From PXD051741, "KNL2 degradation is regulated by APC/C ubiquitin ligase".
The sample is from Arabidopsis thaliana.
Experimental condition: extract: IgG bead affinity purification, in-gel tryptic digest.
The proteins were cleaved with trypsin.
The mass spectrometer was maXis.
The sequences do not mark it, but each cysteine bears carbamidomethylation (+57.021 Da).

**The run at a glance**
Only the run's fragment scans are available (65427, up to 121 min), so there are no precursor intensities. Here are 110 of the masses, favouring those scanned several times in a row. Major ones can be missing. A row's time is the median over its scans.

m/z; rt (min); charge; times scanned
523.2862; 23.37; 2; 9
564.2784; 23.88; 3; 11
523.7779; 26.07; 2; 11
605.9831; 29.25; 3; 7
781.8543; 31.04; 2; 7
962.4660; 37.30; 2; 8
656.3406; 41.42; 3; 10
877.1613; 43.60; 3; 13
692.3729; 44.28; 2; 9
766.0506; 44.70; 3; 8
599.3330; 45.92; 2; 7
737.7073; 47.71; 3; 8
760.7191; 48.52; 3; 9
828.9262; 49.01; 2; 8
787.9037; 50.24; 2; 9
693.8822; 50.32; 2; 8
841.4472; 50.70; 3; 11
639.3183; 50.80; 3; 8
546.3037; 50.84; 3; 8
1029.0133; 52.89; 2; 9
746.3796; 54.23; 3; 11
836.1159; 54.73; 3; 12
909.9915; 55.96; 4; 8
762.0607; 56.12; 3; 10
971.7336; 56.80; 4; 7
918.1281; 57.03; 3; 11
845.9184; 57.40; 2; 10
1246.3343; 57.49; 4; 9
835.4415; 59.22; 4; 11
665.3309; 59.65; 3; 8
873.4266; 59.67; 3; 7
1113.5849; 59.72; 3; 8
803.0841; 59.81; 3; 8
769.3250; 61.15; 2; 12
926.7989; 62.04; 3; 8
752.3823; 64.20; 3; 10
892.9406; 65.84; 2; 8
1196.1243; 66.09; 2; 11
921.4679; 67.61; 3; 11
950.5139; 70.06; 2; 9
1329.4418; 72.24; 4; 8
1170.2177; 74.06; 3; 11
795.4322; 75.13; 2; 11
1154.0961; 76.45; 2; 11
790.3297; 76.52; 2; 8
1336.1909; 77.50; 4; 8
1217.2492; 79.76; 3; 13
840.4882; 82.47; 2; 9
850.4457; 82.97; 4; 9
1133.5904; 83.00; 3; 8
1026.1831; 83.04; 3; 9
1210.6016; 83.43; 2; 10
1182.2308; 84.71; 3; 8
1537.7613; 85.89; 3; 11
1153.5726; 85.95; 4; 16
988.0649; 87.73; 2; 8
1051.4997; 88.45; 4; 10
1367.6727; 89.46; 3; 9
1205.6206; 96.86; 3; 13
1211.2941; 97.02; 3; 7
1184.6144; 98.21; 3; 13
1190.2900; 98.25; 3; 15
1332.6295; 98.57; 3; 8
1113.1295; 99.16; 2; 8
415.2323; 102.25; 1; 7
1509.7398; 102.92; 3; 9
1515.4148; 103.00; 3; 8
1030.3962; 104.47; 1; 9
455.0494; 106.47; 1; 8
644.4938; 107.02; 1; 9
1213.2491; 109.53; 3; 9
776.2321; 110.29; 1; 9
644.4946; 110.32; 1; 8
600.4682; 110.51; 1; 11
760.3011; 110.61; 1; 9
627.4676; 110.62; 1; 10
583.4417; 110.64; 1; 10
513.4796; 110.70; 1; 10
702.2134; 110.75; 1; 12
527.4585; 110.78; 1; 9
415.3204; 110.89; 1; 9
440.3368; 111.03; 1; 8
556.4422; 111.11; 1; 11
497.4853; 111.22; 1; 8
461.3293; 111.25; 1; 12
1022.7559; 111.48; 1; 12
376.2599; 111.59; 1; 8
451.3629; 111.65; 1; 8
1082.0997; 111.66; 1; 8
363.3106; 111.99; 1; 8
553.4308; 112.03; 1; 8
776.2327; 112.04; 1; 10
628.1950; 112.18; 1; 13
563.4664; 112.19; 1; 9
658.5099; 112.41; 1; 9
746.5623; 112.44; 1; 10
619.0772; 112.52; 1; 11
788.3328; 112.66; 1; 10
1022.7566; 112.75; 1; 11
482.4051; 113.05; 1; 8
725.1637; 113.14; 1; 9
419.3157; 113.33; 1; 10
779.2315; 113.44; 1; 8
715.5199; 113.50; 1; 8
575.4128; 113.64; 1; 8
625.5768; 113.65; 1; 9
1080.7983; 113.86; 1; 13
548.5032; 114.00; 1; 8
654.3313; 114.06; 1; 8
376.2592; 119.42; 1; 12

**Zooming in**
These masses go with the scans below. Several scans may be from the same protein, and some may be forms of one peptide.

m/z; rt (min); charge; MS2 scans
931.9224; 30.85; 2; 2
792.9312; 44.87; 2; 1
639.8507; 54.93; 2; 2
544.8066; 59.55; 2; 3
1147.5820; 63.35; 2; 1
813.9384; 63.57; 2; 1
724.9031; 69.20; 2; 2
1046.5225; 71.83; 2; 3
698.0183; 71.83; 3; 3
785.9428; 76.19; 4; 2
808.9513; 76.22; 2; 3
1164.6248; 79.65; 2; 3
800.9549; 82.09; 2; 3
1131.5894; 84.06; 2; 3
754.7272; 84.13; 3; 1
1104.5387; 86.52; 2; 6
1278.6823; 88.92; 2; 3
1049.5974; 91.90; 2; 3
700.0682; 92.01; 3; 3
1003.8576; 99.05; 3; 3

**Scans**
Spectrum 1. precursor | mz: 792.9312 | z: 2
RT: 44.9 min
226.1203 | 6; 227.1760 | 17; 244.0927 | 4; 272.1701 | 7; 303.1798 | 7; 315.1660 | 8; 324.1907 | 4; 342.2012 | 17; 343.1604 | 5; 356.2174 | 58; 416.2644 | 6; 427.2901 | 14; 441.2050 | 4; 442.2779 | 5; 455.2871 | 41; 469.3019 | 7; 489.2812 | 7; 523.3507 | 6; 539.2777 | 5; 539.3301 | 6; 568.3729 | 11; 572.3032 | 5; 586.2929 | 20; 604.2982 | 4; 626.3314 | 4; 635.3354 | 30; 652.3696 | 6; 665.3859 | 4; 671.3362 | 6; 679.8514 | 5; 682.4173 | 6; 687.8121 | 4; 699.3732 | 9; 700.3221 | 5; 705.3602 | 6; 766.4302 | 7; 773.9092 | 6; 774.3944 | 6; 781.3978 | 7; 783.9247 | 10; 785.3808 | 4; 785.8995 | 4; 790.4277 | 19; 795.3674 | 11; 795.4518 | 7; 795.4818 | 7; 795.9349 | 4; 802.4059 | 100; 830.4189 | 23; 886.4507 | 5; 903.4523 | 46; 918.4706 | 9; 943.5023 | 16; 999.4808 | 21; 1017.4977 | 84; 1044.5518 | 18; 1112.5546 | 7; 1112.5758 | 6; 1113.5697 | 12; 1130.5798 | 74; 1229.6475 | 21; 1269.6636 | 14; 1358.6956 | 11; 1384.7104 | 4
Matches:
  LLEVLNTPSESVQR: confident
From: Protein ILITYHIA (ILA, F4I893)
Peak assignments:
- y7, 802.4059
- y9, 1017.4977
- y10, 1130.5798
- b3, 356.2174
- y8, 903.4523
- b4, 455.2871
- y11, 1229.6475
- y9-H2O, 999.4808
- b2, 227.1760
- int. LEV, 342.2012
- a4, 427.2901
- y10-NH3, 1113.5697
- y12, 1358.6956
- b5, 568.3729
- p-H2O++, 783.9247
- b7-NH3, 766.4302
- y4, 489.2812
- y2, 303.1798
- y6, 705.3602
- b6, 682.4173
- y12-NH3++, 671.3362
- y10-H2O, 1112.5758
- y12++, 679.8514
- b6-NH3, 665.3859
- int. LEV-H2O, 324.1907
- y7-NH3, 785.3808
Likely also present: SINPQTIMLGQEPR, 2+, precursor 792.41. Ions: y2 272.1701, b3 315.1660, y5 586.2929, y7 830.4189, y8 943.5023, y9 1044.5518, y11 1269.6636

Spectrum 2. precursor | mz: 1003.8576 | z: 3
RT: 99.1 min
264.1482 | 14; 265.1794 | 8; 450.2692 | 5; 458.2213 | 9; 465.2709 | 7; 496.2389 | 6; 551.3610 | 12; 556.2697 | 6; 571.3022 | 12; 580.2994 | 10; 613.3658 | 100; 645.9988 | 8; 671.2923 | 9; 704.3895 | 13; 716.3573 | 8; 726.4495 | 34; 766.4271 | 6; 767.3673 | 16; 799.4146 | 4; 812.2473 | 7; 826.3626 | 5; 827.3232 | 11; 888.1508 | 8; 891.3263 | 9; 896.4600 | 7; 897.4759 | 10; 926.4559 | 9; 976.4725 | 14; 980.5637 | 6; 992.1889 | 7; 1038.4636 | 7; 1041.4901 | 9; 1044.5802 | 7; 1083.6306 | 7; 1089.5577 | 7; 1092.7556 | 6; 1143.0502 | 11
Matches:
  YGAAQGLSEVIAALGTDYFENILPDLIR: possible
From: Protein ILITYHIA (ILA, F4I893), if the peptide is right
Peak assignments:
- y5, 613.3658
- y6, 726.4495
- b10, 976.4725
- b11, 1089.5577

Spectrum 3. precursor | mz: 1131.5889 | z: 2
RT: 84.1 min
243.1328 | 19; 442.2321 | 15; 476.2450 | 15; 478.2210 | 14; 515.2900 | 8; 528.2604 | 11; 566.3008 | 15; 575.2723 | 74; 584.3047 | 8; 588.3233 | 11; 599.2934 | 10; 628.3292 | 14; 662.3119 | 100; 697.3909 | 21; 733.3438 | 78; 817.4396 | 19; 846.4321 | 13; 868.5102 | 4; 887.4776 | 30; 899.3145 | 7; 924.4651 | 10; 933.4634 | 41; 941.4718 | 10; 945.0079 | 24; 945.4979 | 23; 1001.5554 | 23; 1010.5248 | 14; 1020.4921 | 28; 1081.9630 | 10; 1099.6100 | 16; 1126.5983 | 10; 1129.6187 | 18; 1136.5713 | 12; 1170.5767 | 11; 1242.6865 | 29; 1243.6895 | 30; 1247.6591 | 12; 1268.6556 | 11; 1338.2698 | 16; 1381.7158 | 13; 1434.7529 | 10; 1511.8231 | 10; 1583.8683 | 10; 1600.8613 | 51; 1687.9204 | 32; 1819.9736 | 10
Matches:
  EIMPILMSTLISSLASPSSER: confident
From: Protein ILITYHIA (ILA, F4I893)
Peak assignments:
- y6, 662.3119
- y7, 733.3438
- y5, 575.2723
- b15, 1600.8613
- y9, 933.4634
- b16, 1687.9204
- b11 M+1, 1243.6895
- y17-H2O++, 887.4776
- b11, 1242.6865
- y10, 1020.4921
- y18++, 945.0079
- b6, 697.3909
- b2, 243.1328
- b10, 1129.6187
- b5-H2O, 566.3008
- y4, 478.2210
- y19++, 1010.5248
- y8, 846.4321
- y14, 1434.7529
- b14-H2O, 1511.8231
- b5, 584.3047

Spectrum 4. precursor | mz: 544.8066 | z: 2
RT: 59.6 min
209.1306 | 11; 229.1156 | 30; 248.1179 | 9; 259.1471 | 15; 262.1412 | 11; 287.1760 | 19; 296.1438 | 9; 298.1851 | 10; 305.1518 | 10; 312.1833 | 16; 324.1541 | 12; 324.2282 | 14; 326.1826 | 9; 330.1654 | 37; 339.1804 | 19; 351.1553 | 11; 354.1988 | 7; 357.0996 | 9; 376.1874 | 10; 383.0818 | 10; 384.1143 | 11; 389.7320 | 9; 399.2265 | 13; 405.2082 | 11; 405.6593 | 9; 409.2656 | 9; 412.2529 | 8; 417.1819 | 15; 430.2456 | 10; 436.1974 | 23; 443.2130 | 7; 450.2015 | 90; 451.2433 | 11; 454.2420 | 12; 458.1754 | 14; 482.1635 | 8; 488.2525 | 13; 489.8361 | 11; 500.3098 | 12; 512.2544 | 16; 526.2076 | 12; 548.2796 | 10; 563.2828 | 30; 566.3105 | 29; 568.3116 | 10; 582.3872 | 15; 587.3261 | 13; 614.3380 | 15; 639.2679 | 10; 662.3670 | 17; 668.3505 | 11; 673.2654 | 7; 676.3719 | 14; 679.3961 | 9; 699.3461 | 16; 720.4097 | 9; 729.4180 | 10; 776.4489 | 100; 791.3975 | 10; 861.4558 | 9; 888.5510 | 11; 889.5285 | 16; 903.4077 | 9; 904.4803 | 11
Matches:
  AIIDILGMDK: confident
From: Protein ILITYHIA (ILA, F4I893)
Peak assignments:
- y4, 450.2015
- y5, 563.2828
- y6, 676.3719
- y2, 262.1412
- y8, 904.4803
- y7, 791.3975

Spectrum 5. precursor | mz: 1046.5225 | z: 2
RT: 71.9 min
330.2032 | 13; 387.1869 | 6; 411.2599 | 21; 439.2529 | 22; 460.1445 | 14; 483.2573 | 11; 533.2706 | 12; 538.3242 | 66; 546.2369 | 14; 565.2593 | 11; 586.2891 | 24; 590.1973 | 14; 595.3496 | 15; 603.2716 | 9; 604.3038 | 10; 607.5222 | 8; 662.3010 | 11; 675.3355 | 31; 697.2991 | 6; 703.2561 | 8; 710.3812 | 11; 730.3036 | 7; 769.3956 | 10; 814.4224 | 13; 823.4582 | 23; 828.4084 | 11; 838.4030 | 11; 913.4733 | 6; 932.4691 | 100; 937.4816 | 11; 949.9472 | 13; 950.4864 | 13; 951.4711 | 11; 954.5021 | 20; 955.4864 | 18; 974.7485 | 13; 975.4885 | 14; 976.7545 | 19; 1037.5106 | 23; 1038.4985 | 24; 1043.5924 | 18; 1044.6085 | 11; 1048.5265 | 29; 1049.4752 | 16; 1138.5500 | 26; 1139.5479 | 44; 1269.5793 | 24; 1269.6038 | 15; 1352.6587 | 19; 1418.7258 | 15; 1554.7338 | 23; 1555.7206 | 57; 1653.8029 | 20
Matches:
  IDPLVGDLMTSFQAADSGVR: confident
From: Protein ILITYHIA (ILA, F4I893)
Peak assignments:
- y18++, 932.4691
- b5, 538.3242
- y7, 675.3355
- y11, 1138.5500
- y6-H2O, 586.2891
- y12, 1269.5793
- y10, 1037.5106
- y15, 1554.7338
- b8, 823.4582
- b4, 439.2529
- a4, 411.2599
- y16, 1653.8029
- b9, 954.5021
- b6, 595.3496
- y9, 950.4864
- y5, 533.2706
- b7, 710.3812
- y6, 604.3038

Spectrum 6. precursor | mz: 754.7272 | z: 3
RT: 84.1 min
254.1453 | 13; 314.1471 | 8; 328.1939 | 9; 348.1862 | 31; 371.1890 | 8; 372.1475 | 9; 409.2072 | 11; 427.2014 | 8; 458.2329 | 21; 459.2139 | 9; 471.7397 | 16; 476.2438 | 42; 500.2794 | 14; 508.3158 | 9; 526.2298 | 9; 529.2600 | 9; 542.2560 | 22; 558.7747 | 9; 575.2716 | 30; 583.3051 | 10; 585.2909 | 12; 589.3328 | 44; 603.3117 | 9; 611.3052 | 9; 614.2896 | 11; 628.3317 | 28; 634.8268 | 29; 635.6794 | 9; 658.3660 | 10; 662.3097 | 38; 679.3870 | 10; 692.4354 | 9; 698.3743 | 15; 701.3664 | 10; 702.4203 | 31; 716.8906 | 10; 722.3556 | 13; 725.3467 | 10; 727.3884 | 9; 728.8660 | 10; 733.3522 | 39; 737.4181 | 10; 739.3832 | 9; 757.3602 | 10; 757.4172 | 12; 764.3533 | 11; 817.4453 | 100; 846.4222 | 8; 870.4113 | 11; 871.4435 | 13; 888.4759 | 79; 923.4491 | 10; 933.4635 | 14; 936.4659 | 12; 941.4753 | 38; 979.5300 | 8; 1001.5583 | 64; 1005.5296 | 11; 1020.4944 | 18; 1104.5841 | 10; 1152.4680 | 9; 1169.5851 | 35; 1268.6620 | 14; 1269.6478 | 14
Same neutral mass as scan 3, at another charge and at about the same time. Shared peaks include that scan's y5, y6, y7, y8, y9 and y10.
Matches:
  EIMPILMSTLISSLASPSSER: probable
From: Protein ILITYHIA (ILA, F4I893)
Peak assignments:
- y7, 733.3522
- y6, 662.3097
- y5, 575.2716
- y9-H2O++, 458.2329
- y10, 1020.4944
- y9, 933.4635
- b6-H2O, 679.3870
- y11-NH3++, 558.7747
- y8, 846.4222

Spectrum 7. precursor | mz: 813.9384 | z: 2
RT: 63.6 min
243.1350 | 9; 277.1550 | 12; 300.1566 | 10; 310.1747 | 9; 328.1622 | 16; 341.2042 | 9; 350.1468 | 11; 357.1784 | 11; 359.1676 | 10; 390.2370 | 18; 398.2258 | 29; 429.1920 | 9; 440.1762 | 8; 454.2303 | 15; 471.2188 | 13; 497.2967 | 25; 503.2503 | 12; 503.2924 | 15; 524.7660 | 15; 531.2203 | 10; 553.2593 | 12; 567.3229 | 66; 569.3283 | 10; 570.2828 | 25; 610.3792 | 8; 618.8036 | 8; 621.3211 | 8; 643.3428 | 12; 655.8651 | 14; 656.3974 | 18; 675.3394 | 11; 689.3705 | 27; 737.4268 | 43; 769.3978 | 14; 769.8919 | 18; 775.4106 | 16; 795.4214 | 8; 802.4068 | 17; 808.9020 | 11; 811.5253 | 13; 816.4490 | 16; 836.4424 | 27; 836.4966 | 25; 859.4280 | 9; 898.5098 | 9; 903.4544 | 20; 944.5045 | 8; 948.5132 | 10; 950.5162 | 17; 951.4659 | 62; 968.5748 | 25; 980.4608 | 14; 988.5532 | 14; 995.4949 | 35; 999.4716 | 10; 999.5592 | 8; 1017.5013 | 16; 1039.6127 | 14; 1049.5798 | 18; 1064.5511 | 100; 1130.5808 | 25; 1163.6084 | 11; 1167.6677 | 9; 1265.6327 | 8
Matches:
  [Acetyl]-LLEVLNTPSESVQR: possible
From: Protein ILITYHIA (ILA, F4I893), if the peptide is right
Peak assignments:
- b3, 398.2258
- b4, 497.2967
- y10, 1130.5808
- y8, 903.4544
- y7, 802.4068
- y9, 1017.5013
- b5, 610.3792

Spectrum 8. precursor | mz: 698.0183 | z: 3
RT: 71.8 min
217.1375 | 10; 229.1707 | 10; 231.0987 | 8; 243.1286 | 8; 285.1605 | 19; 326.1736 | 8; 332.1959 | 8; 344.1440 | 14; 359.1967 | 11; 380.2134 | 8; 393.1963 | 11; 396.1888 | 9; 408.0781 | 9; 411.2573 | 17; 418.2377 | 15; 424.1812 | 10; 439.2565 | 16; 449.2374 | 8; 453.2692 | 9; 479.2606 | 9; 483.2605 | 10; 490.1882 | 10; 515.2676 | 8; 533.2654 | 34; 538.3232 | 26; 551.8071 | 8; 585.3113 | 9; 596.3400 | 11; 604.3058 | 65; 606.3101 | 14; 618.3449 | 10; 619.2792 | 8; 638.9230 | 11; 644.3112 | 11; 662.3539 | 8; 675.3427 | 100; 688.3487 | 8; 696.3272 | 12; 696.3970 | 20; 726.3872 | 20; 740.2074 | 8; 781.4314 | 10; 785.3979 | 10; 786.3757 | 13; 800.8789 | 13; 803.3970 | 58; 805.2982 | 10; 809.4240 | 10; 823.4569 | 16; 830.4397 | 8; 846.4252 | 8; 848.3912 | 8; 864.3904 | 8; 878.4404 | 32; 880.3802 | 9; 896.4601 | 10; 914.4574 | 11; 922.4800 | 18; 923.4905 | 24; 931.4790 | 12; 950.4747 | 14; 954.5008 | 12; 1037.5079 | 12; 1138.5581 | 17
Same neutral mass as scan 5, at another charge and at about the same time. Shared peaks include scan 5's b8, b9, y5, y6, y7, y9, y10 and y11.
Matches:
  IDPLVGDLMTSFQAADSGVR: confident
From: Protein ILITYHIA (ILA, F4I893)
Peak assignments:
- y7, 675.3427
- y6, 604.3058
- y8, 803.3970
- y5, 533.2654
- b5, 538.3232
- y11, 1138.5581
- a4, 411.2573
- b4, 439.2565
- b8, 823.4569
- y4, 418.2377
- y9, 950.4747
- y8-NH3, 786.3757
- b9, 954.5008
- y10, 1037.5079
- y8-H2O++, 393.1963
- y8-H2O, 785.3979
- b3, 326.1736

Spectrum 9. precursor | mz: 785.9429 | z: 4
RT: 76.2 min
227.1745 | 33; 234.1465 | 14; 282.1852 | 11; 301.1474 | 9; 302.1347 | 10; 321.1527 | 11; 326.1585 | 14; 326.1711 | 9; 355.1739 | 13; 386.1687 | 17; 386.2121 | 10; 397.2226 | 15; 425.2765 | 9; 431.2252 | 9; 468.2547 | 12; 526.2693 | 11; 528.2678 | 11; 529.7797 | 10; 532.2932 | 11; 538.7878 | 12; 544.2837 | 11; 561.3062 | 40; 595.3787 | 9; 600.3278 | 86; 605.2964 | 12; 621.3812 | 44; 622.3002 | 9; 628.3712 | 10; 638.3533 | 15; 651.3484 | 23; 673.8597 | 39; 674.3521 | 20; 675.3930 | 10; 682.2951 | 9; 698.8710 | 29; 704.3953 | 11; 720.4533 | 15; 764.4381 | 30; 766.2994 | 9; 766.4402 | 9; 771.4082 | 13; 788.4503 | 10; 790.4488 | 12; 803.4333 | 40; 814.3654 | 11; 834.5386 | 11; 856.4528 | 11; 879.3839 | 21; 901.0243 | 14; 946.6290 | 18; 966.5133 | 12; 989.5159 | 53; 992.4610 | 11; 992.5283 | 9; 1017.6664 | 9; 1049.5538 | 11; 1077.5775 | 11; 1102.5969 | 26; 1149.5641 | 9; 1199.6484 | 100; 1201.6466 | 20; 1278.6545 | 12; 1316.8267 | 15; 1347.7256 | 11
Matches:
  HALDTLLQTTFVNSVDAPSLALLVPIVHR: probable
From: Protein ILITYHIA (ILA, F4I893)
Peak assignments:
- y5, 621.3812
- b7, 764.4381
- b6, 651.3484
- y8, 946.6290
- y6, 720.4533
- y17++, 901.0243
- b14++, 771.4082
- b10-H2O++, 538.7878
- b10-NH3, 1077.5775
- y9, 1017.6664
- b6++, 326.1711

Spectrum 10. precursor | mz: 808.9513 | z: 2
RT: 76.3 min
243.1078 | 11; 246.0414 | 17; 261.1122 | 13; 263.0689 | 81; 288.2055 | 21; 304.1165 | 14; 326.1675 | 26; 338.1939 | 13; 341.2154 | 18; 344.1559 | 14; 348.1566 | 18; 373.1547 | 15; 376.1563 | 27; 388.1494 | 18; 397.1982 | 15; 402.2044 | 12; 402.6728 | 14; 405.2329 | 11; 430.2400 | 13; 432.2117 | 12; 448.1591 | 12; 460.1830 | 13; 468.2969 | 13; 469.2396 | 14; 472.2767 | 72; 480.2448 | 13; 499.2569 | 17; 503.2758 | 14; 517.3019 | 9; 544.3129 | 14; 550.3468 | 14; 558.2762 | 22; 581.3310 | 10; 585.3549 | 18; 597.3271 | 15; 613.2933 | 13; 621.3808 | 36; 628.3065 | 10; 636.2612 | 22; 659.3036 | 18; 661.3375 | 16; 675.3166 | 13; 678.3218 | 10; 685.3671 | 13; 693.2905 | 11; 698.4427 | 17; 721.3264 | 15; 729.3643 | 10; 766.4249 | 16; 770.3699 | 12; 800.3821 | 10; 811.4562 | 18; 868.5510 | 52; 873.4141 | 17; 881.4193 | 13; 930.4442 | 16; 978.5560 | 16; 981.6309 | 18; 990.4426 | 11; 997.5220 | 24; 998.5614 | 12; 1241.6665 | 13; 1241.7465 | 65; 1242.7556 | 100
Matches:
  DM[Oxidation]IPYIGLLLPEVK: confident
From: Protein ILITYHIA (ILA, F4I893)
Peak assignments:
- b2, 263.0689
- y4, 472.2767
- y11, 1241.7465
- y8, 868.5510
- y11++, 621.3808
- b3, 376.1563
- int. PEV, 326.1675
- b5, 636.2612
- y5, 585.3549
- a3, 348.1566
- y9, 981.6309
- y6, 698.4427
- int. PYIGL, 544.3129

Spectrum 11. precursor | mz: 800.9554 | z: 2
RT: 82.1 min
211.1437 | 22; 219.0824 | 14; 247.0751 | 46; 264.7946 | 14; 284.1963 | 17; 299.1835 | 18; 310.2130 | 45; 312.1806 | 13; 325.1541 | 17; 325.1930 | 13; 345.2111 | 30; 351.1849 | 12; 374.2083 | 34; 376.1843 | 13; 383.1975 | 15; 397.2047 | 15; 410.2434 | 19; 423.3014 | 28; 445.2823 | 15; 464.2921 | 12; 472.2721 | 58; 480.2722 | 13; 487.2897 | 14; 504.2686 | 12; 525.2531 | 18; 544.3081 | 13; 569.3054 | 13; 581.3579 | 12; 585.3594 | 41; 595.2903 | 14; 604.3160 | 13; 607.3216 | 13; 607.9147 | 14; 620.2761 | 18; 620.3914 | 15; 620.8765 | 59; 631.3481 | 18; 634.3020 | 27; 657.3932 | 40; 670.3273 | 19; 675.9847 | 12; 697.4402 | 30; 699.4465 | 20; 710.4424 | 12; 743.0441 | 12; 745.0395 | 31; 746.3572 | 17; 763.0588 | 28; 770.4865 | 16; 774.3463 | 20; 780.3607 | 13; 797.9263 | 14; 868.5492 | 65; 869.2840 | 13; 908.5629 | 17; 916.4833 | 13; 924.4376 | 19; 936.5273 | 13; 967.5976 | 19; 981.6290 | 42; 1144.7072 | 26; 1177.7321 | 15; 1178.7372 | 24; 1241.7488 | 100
Relative to scan 10, this peptide measures about 15.99 Da lighter. Recurring here: scan 10's y4, y5, y8, y9 and y11. Moved by the same mass: scan 10's b2 to 247.0751, b5 to 620.2761.
Matches:
  DMIPYIGLLLPEVK: confident
From: Protein ILITYHIA (ILA, F4I893)
Peak assignments:
- y11, 1241.7488
- y8, 868.5492
- y4, 472.2721
- b2, 247.0751
- y9, 981.6290
- y5, 585.3594
- int. PYIGLL, 657.3932
- int. IPY, 374.2083
- y10, 1144.7072
- b5, 620.2761
- int. IGL, 284.1963
- int. IPYI, 487.2897
- a2, 219.0824
- int. PYIGL, 544.3081

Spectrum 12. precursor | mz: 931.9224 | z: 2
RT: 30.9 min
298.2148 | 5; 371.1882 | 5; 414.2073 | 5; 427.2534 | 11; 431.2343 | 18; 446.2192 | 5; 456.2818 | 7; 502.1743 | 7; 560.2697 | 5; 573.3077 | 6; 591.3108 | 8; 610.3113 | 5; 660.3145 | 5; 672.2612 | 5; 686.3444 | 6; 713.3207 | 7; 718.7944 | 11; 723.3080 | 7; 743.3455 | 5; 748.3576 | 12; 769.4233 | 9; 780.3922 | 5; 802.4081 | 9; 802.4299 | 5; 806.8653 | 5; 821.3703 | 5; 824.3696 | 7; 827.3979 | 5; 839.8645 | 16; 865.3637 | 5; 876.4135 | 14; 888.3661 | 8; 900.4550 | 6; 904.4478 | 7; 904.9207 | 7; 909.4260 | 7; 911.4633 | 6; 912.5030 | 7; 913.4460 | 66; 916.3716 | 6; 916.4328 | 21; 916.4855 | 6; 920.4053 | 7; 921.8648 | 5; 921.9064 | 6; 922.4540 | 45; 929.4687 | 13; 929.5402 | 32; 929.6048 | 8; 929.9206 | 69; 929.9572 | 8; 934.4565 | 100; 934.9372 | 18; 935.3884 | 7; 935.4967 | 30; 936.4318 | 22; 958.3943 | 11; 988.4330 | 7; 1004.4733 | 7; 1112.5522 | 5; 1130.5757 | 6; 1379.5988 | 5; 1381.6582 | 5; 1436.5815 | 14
Matches:
  ALLEGGSDDEGASTEAQGR: probable
From: Protein ILITYHIA (ILA, F4I893)
Peak assignments:
- y4, 431.2343
- y17++, 839.8645
- y15, 1436.5815
- y9, 876.4135
- y7, 748.3576
- b4, 427.2534
- y15++, 718.7944
- y10-NH3, 988.4330
- b8, 743.3455
- b3, 298.2148
- y5, 560.2697
- y4-NH3, 414.2073
- b7-H2O, 610.3113

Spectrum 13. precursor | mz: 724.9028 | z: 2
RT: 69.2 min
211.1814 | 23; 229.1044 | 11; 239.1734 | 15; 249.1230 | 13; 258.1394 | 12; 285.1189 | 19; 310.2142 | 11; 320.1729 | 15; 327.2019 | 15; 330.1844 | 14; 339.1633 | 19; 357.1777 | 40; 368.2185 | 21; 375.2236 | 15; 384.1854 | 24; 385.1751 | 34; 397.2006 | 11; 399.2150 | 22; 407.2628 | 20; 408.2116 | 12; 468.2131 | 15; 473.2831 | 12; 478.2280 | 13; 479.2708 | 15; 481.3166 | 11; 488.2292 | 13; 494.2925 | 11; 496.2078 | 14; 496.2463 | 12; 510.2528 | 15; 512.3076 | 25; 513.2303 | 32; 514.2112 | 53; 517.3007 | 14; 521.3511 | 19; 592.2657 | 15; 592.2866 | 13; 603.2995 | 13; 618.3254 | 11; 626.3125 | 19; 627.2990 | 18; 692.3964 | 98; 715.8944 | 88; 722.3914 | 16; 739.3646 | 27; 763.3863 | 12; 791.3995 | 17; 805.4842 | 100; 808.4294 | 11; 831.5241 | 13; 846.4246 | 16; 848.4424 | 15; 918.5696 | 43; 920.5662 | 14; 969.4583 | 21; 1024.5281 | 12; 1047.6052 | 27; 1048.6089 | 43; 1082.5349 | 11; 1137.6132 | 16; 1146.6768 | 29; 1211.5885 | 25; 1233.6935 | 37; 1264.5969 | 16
Matches:
  QSSVELLGDLLFK: confident
From: Protein ILITYHIA (ILA, F4I893)
Peak assignments:
- y7, 805.4842
- y6, 692.3964
- p-H2O++, 715.8944
- b5-NH3, 514.2112
- y8, 918.5696
- y11, 1233.6935
- b4-NH3, 385.1751
- b5-H2O, 513.2303
- y10, 1146.6768
- y9, 1047.6052
- b4-H2O, 384.1854
- y3, 407.2628
- b6-H2O, 626.3125
- b3-H2O, 285.1189
- b6-NH3, 627.2990
- b11-H2O, 1137.6132
- b10-H2O, 1024.5281

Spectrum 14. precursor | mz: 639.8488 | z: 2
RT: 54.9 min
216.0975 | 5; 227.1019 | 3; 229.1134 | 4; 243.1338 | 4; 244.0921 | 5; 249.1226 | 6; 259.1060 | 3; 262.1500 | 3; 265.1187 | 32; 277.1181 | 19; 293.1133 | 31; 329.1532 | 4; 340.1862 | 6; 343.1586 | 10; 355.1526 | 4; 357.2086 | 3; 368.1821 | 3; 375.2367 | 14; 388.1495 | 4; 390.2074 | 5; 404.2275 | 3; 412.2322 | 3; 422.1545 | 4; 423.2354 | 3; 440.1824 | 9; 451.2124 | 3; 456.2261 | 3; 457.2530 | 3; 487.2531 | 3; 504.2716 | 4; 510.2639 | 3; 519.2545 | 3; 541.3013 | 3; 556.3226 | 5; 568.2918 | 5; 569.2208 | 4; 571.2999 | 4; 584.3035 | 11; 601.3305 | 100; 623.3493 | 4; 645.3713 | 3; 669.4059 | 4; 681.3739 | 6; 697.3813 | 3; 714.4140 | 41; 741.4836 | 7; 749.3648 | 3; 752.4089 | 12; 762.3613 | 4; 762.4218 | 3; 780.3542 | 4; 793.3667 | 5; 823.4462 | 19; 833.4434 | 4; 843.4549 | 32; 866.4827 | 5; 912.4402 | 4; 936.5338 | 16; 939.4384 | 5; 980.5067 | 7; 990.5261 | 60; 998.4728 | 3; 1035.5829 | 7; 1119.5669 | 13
Matches:
  NEVLAALYMVR: probable
From: Protein ILITYHIA (ILA, F4I893)
Peak assignments:
- y7, 823.4462
- y8, 936.5338
- y6, 752.4089
- b3, 343.1586
- y9, 1035.5829
- y5, 681.3739
- y4, 568.2918
- b2, 244.0921
- a2, 216.0975
- y7++, 412.2322
- b5-NH3, 510.2639

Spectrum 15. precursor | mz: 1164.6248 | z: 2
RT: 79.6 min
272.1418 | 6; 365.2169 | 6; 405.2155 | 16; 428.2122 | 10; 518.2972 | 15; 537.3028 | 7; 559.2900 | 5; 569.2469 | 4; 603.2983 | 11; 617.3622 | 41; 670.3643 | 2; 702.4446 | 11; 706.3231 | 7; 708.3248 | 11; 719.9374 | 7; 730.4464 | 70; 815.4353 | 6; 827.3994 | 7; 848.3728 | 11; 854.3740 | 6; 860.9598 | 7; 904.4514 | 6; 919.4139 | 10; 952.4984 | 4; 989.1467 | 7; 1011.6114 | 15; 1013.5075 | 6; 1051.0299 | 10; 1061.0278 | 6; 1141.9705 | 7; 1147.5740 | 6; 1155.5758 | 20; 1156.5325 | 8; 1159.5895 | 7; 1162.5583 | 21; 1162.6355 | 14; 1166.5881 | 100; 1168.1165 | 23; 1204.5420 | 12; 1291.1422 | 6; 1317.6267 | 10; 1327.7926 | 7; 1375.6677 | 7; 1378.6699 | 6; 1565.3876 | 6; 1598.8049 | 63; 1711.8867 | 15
Matches:
  YLQLVLPAILDGLADENESVR: probable
From: Protein ILITYHIA (ILA, F4I893)
Peak assignments:
- b6, 730.4464
- y15, 1598.8049
- b5, 617.3622
- b3, 405.2155
- b4, 518.2972
- b9, 1011.6114
- y16, 1711.8867
- y11, 1204.5420
- y7, 848.3728
- y12, 1317.6267
- y8, 919.4139

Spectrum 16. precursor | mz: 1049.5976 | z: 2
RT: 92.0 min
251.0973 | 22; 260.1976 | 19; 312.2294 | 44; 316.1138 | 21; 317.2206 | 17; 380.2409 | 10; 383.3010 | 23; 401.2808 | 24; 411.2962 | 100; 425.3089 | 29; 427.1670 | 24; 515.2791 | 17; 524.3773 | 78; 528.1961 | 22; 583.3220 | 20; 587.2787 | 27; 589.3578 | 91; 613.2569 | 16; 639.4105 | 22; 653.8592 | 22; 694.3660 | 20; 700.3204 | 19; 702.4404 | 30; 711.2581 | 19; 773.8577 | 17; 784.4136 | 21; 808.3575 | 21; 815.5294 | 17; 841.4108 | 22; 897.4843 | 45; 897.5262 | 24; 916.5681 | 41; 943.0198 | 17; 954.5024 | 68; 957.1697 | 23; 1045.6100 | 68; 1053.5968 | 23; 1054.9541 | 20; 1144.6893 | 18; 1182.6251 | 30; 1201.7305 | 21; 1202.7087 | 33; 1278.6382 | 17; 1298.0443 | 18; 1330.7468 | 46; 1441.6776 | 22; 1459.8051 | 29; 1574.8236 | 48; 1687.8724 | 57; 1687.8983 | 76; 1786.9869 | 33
Matches:
  VVLVIDEEGVETLLSELLK: confident
From: Protein ILITYHIA (ILA, F4I893)
Peak assignments:
- b4, 411.2962
- y5, 589.3578
- b5, 524.3773
- y15, 1687.8983
- b9, 954.5024
- y9, 1045.6100
- y14, 1574.8236
- y12, 1330.7468
- b8, 897.4843
- b3, 312.2294
- y8, 916.5681
- y16, 1786.9869
- y6, 702.4404
- b11, 1182.6251
- y13, 1459.8051
- a4, 383.3010
- b10, 1053.5968
- b6, 639.4105
- int. EEG, 316.1138
- y2, 260.1976
- y10, 1144.6893
- y7, 815.5294

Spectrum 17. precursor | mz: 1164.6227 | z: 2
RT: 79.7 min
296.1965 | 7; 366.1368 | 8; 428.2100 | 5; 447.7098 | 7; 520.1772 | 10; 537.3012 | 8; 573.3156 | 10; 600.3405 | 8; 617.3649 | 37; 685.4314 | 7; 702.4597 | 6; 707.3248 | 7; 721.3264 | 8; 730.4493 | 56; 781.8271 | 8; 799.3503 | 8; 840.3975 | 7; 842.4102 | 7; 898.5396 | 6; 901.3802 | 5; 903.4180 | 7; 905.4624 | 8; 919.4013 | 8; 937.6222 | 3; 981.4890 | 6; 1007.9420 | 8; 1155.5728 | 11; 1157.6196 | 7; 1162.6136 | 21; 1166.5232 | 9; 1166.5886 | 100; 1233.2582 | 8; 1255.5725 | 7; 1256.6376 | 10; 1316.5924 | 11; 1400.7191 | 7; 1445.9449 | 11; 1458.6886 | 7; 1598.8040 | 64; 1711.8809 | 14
Same precursor as scan 15 and at about the same time. Recurring here: that scan's b5, b6, y8, y15 and y16.
Matches:
  YLQLVLPAILDGLADENESVR: possible
From: Protein ILITYHIA (ILA, F4I893), if the peptide is right
Peak assignments:
- y15, 1598.8040
- b6, 730.4493
- b5, 617.3649
- y16, 1711.8809
- y8, 919.4013
- b5-NH3, 600.3405
- b8, 898.5396

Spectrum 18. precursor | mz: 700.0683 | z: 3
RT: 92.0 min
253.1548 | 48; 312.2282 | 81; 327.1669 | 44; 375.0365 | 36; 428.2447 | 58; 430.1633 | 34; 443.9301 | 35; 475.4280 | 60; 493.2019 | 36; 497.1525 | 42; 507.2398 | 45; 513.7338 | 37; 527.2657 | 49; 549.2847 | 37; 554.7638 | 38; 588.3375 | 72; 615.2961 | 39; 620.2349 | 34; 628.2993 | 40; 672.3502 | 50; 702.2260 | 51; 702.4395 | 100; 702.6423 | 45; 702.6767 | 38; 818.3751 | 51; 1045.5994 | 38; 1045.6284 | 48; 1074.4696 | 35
Same neutral mass as scan 16, in a different charge state and at about the same time. The peaks in common include that scan's b3, y6 and y9.
Matches:
  VVLVIDEEGVETLLSELLK: possible
From: Protein ILITYHIA (ILA, F4I893), if the peptide is right
Peak assignments:
- y6, 702.4395
- b3, 312.2282
- y9, 1045.6284

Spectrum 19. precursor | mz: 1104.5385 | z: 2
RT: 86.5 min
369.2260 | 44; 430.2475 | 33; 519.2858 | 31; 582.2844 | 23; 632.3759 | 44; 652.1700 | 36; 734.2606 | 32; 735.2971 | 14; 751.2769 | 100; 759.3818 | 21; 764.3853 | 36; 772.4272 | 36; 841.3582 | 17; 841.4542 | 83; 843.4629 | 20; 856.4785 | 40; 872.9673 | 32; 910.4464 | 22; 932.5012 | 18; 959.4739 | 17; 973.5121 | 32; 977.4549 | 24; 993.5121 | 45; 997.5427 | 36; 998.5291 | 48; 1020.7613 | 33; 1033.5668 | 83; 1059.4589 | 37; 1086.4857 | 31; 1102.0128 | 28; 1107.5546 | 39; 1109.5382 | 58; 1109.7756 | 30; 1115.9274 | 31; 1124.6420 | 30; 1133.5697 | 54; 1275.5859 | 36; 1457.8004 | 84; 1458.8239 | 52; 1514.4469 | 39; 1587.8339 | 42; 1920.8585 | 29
Matches:
  GMGEDNFPDLVPWLFETLK: possible
From: Protein ILITYHIA (ILA, F4I893), if the peptide is right
Peak assignments:
- b7, 751.2769
- y12, 1457.8004
- y8, 1033.5668
- y13-NH3, 1587.8339

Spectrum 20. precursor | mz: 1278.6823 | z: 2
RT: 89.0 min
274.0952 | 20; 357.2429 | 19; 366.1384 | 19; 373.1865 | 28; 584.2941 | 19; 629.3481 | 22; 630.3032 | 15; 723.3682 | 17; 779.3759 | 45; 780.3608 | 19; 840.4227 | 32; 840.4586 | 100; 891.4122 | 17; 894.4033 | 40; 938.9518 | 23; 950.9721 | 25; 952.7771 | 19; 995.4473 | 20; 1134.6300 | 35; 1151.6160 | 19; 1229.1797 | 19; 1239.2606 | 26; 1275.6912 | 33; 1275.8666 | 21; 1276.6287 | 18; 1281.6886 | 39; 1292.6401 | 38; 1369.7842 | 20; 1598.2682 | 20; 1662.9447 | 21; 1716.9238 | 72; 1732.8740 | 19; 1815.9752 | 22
Matches:
  NPEISSLVPTLLLALTDPNEYTR: probable
From: Protein ILITYHIA (ILA, F4I893)
Peak assignments:
- b8, 840.4586
- y15, 1716.9238
- y6, 779.3759
- y7, 894.4033
- y11, 1292.6401
- y16, 1815.9752
- b16, 1662.9447
- y8, 995.4473
- b11, 1151.6160
- b7-H2O, 723.3682

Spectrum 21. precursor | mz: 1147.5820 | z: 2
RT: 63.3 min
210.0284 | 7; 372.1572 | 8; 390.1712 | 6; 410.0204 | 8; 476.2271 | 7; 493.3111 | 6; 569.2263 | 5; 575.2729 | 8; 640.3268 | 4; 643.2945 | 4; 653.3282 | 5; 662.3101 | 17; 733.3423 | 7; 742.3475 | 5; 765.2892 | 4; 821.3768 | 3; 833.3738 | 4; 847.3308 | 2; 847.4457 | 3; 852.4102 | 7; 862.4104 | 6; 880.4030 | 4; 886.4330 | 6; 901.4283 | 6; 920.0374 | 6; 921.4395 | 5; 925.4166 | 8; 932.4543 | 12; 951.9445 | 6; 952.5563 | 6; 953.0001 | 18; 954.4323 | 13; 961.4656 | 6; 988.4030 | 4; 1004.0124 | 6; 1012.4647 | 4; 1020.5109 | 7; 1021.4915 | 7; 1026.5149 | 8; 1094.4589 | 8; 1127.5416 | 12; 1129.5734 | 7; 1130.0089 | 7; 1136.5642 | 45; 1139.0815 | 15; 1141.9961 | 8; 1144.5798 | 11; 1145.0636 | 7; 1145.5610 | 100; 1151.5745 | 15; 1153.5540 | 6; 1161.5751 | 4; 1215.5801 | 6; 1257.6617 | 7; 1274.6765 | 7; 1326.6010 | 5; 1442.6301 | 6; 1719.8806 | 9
Relative to scan 3, the neutral mass is about 31.99 Da heavier. Recurring here: scan 3's y5, y6, y7 and y10. Shifted by that mass, divided by the ion's charge: scan 3's b11 to 1274.6765, b16 to 1719.8806, y19++ to 1026.5149.
Matches:
  EIM[Oxidation]PILM[Oxidation]STLISSLASPSSER: probable
From: Protein ILITYHIA (ILA, F4I893)
Peak assignments:
- y18++, 953.0001
- y6, 662.3101
- p-NH3++, 1139.0815
- b16, 1719.8806
- y5, 575.2729
- b3-H2O, 372.1572
- y19++, 1026.5149
- b11, 1274.6765
- y7, 733.3423
- y10, 1020.5109
- b3, 390.1712
- b10, 1161.5751

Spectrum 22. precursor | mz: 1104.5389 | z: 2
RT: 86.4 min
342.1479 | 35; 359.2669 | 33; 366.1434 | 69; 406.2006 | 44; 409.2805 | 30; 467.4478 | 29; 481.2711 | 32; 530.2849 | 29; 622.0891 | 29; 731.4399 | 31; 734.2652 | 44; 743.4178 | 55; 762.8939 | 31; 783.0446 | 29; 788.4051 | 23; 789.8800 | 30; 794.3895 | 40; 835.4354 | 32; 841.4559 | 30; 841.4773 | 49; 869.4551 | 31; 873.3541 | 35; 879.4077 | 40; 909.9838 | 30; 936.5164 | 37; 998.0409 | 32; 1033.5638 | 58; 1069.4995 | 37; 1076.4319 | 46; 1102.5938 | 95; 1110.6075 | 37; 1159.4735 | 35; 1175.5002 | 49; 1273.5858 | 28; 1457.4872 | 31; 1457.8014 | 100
Matches:
  GMGEDNFPDLVPWLFETLK: possible
From: Protein ILITYHIA (ILA, F4I893), if the peptide is right
Peak assignments:
- y12, 1457.8014
- y8, 1033.5638
- b11, 1175.5002
- b10, 1076.4319
- y7, 936.5164

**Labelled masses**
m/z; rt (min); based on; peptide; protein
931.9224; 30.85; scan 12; ALLEGGSDDEGASTEAQGR; ILA
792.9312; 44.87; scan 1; LLEVLNTPSESVQR; ILA
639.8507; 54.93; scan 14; NEVLAALYMVR; ILA
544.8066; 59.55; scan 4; AIIDILGMDK; ILA
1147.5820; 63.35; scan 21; EIM[Oxidation]PILM[Oxidation]STLISSLASPSSER; ILA
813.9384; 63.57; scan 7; [Acetyl]-LLEVLNTPSESVQR (only a guess); ILA, if the peptide is right
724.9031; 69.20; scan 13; QSSVELLGDLLFK; ILA
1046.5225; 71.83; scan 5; IDPLVGDLMTSFQAADSGVR; ILA
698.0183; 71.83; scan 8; IDPLVGDLMTSFQAADSGVR; ILA
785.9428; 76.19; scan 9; HALDTLLQTTFVNSVDAPSLALLVPIVHR; ILA
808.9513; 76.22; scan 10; DM[Oxidation]IPYIGLLLPEVK; ILA
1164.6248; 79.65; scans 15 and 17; YLQLVLPAILDGLADENESVR; ILA
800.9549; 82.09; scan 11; DMIPYIGLLLPEVK; ILA
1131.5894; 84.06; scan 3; EIMPILMSTLISSLASPSSER; ILA
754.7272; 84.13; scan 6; EIMPILMSTLISSLASPSSER; ILA
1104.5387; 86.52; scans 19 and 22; GMGEDNFPDLVPWLFETLK (uncertain); ILA, if the peptide is right
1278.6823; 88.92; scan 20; NPEISSLVPTLLLALTDPNEYTR; ILA
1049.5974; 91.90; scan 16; VVLVIDEEGVETLLSELLK; ILA
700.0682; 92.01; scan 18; VVLVIDEEGVETLLSELLK (uncertain); ILA, if the peptide is right
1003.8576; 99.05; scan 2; YGAAQGLSEVIAALGTDYFENILPDLIR (uncertain); ILA, if the peptide is right

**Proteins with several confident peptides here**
- Scans 1, 3, 4, 5, 6, 8, 9, 10, 11, 12, 13, 14, 15, 16, 20 and 21: 12 peptides of Protein ILITYHIA (ILA, F4I893). These scans cover residues 1367-1380, 1600-1651, 1680-1693, 1802-1822, 1861-1873, 1881-1909, 1911-1921, 1949-1969, 2169-2187 and 2415-2434 of its 2696 residues. Scans 2, 7, 17, 18, 19 and 22 may belong here too.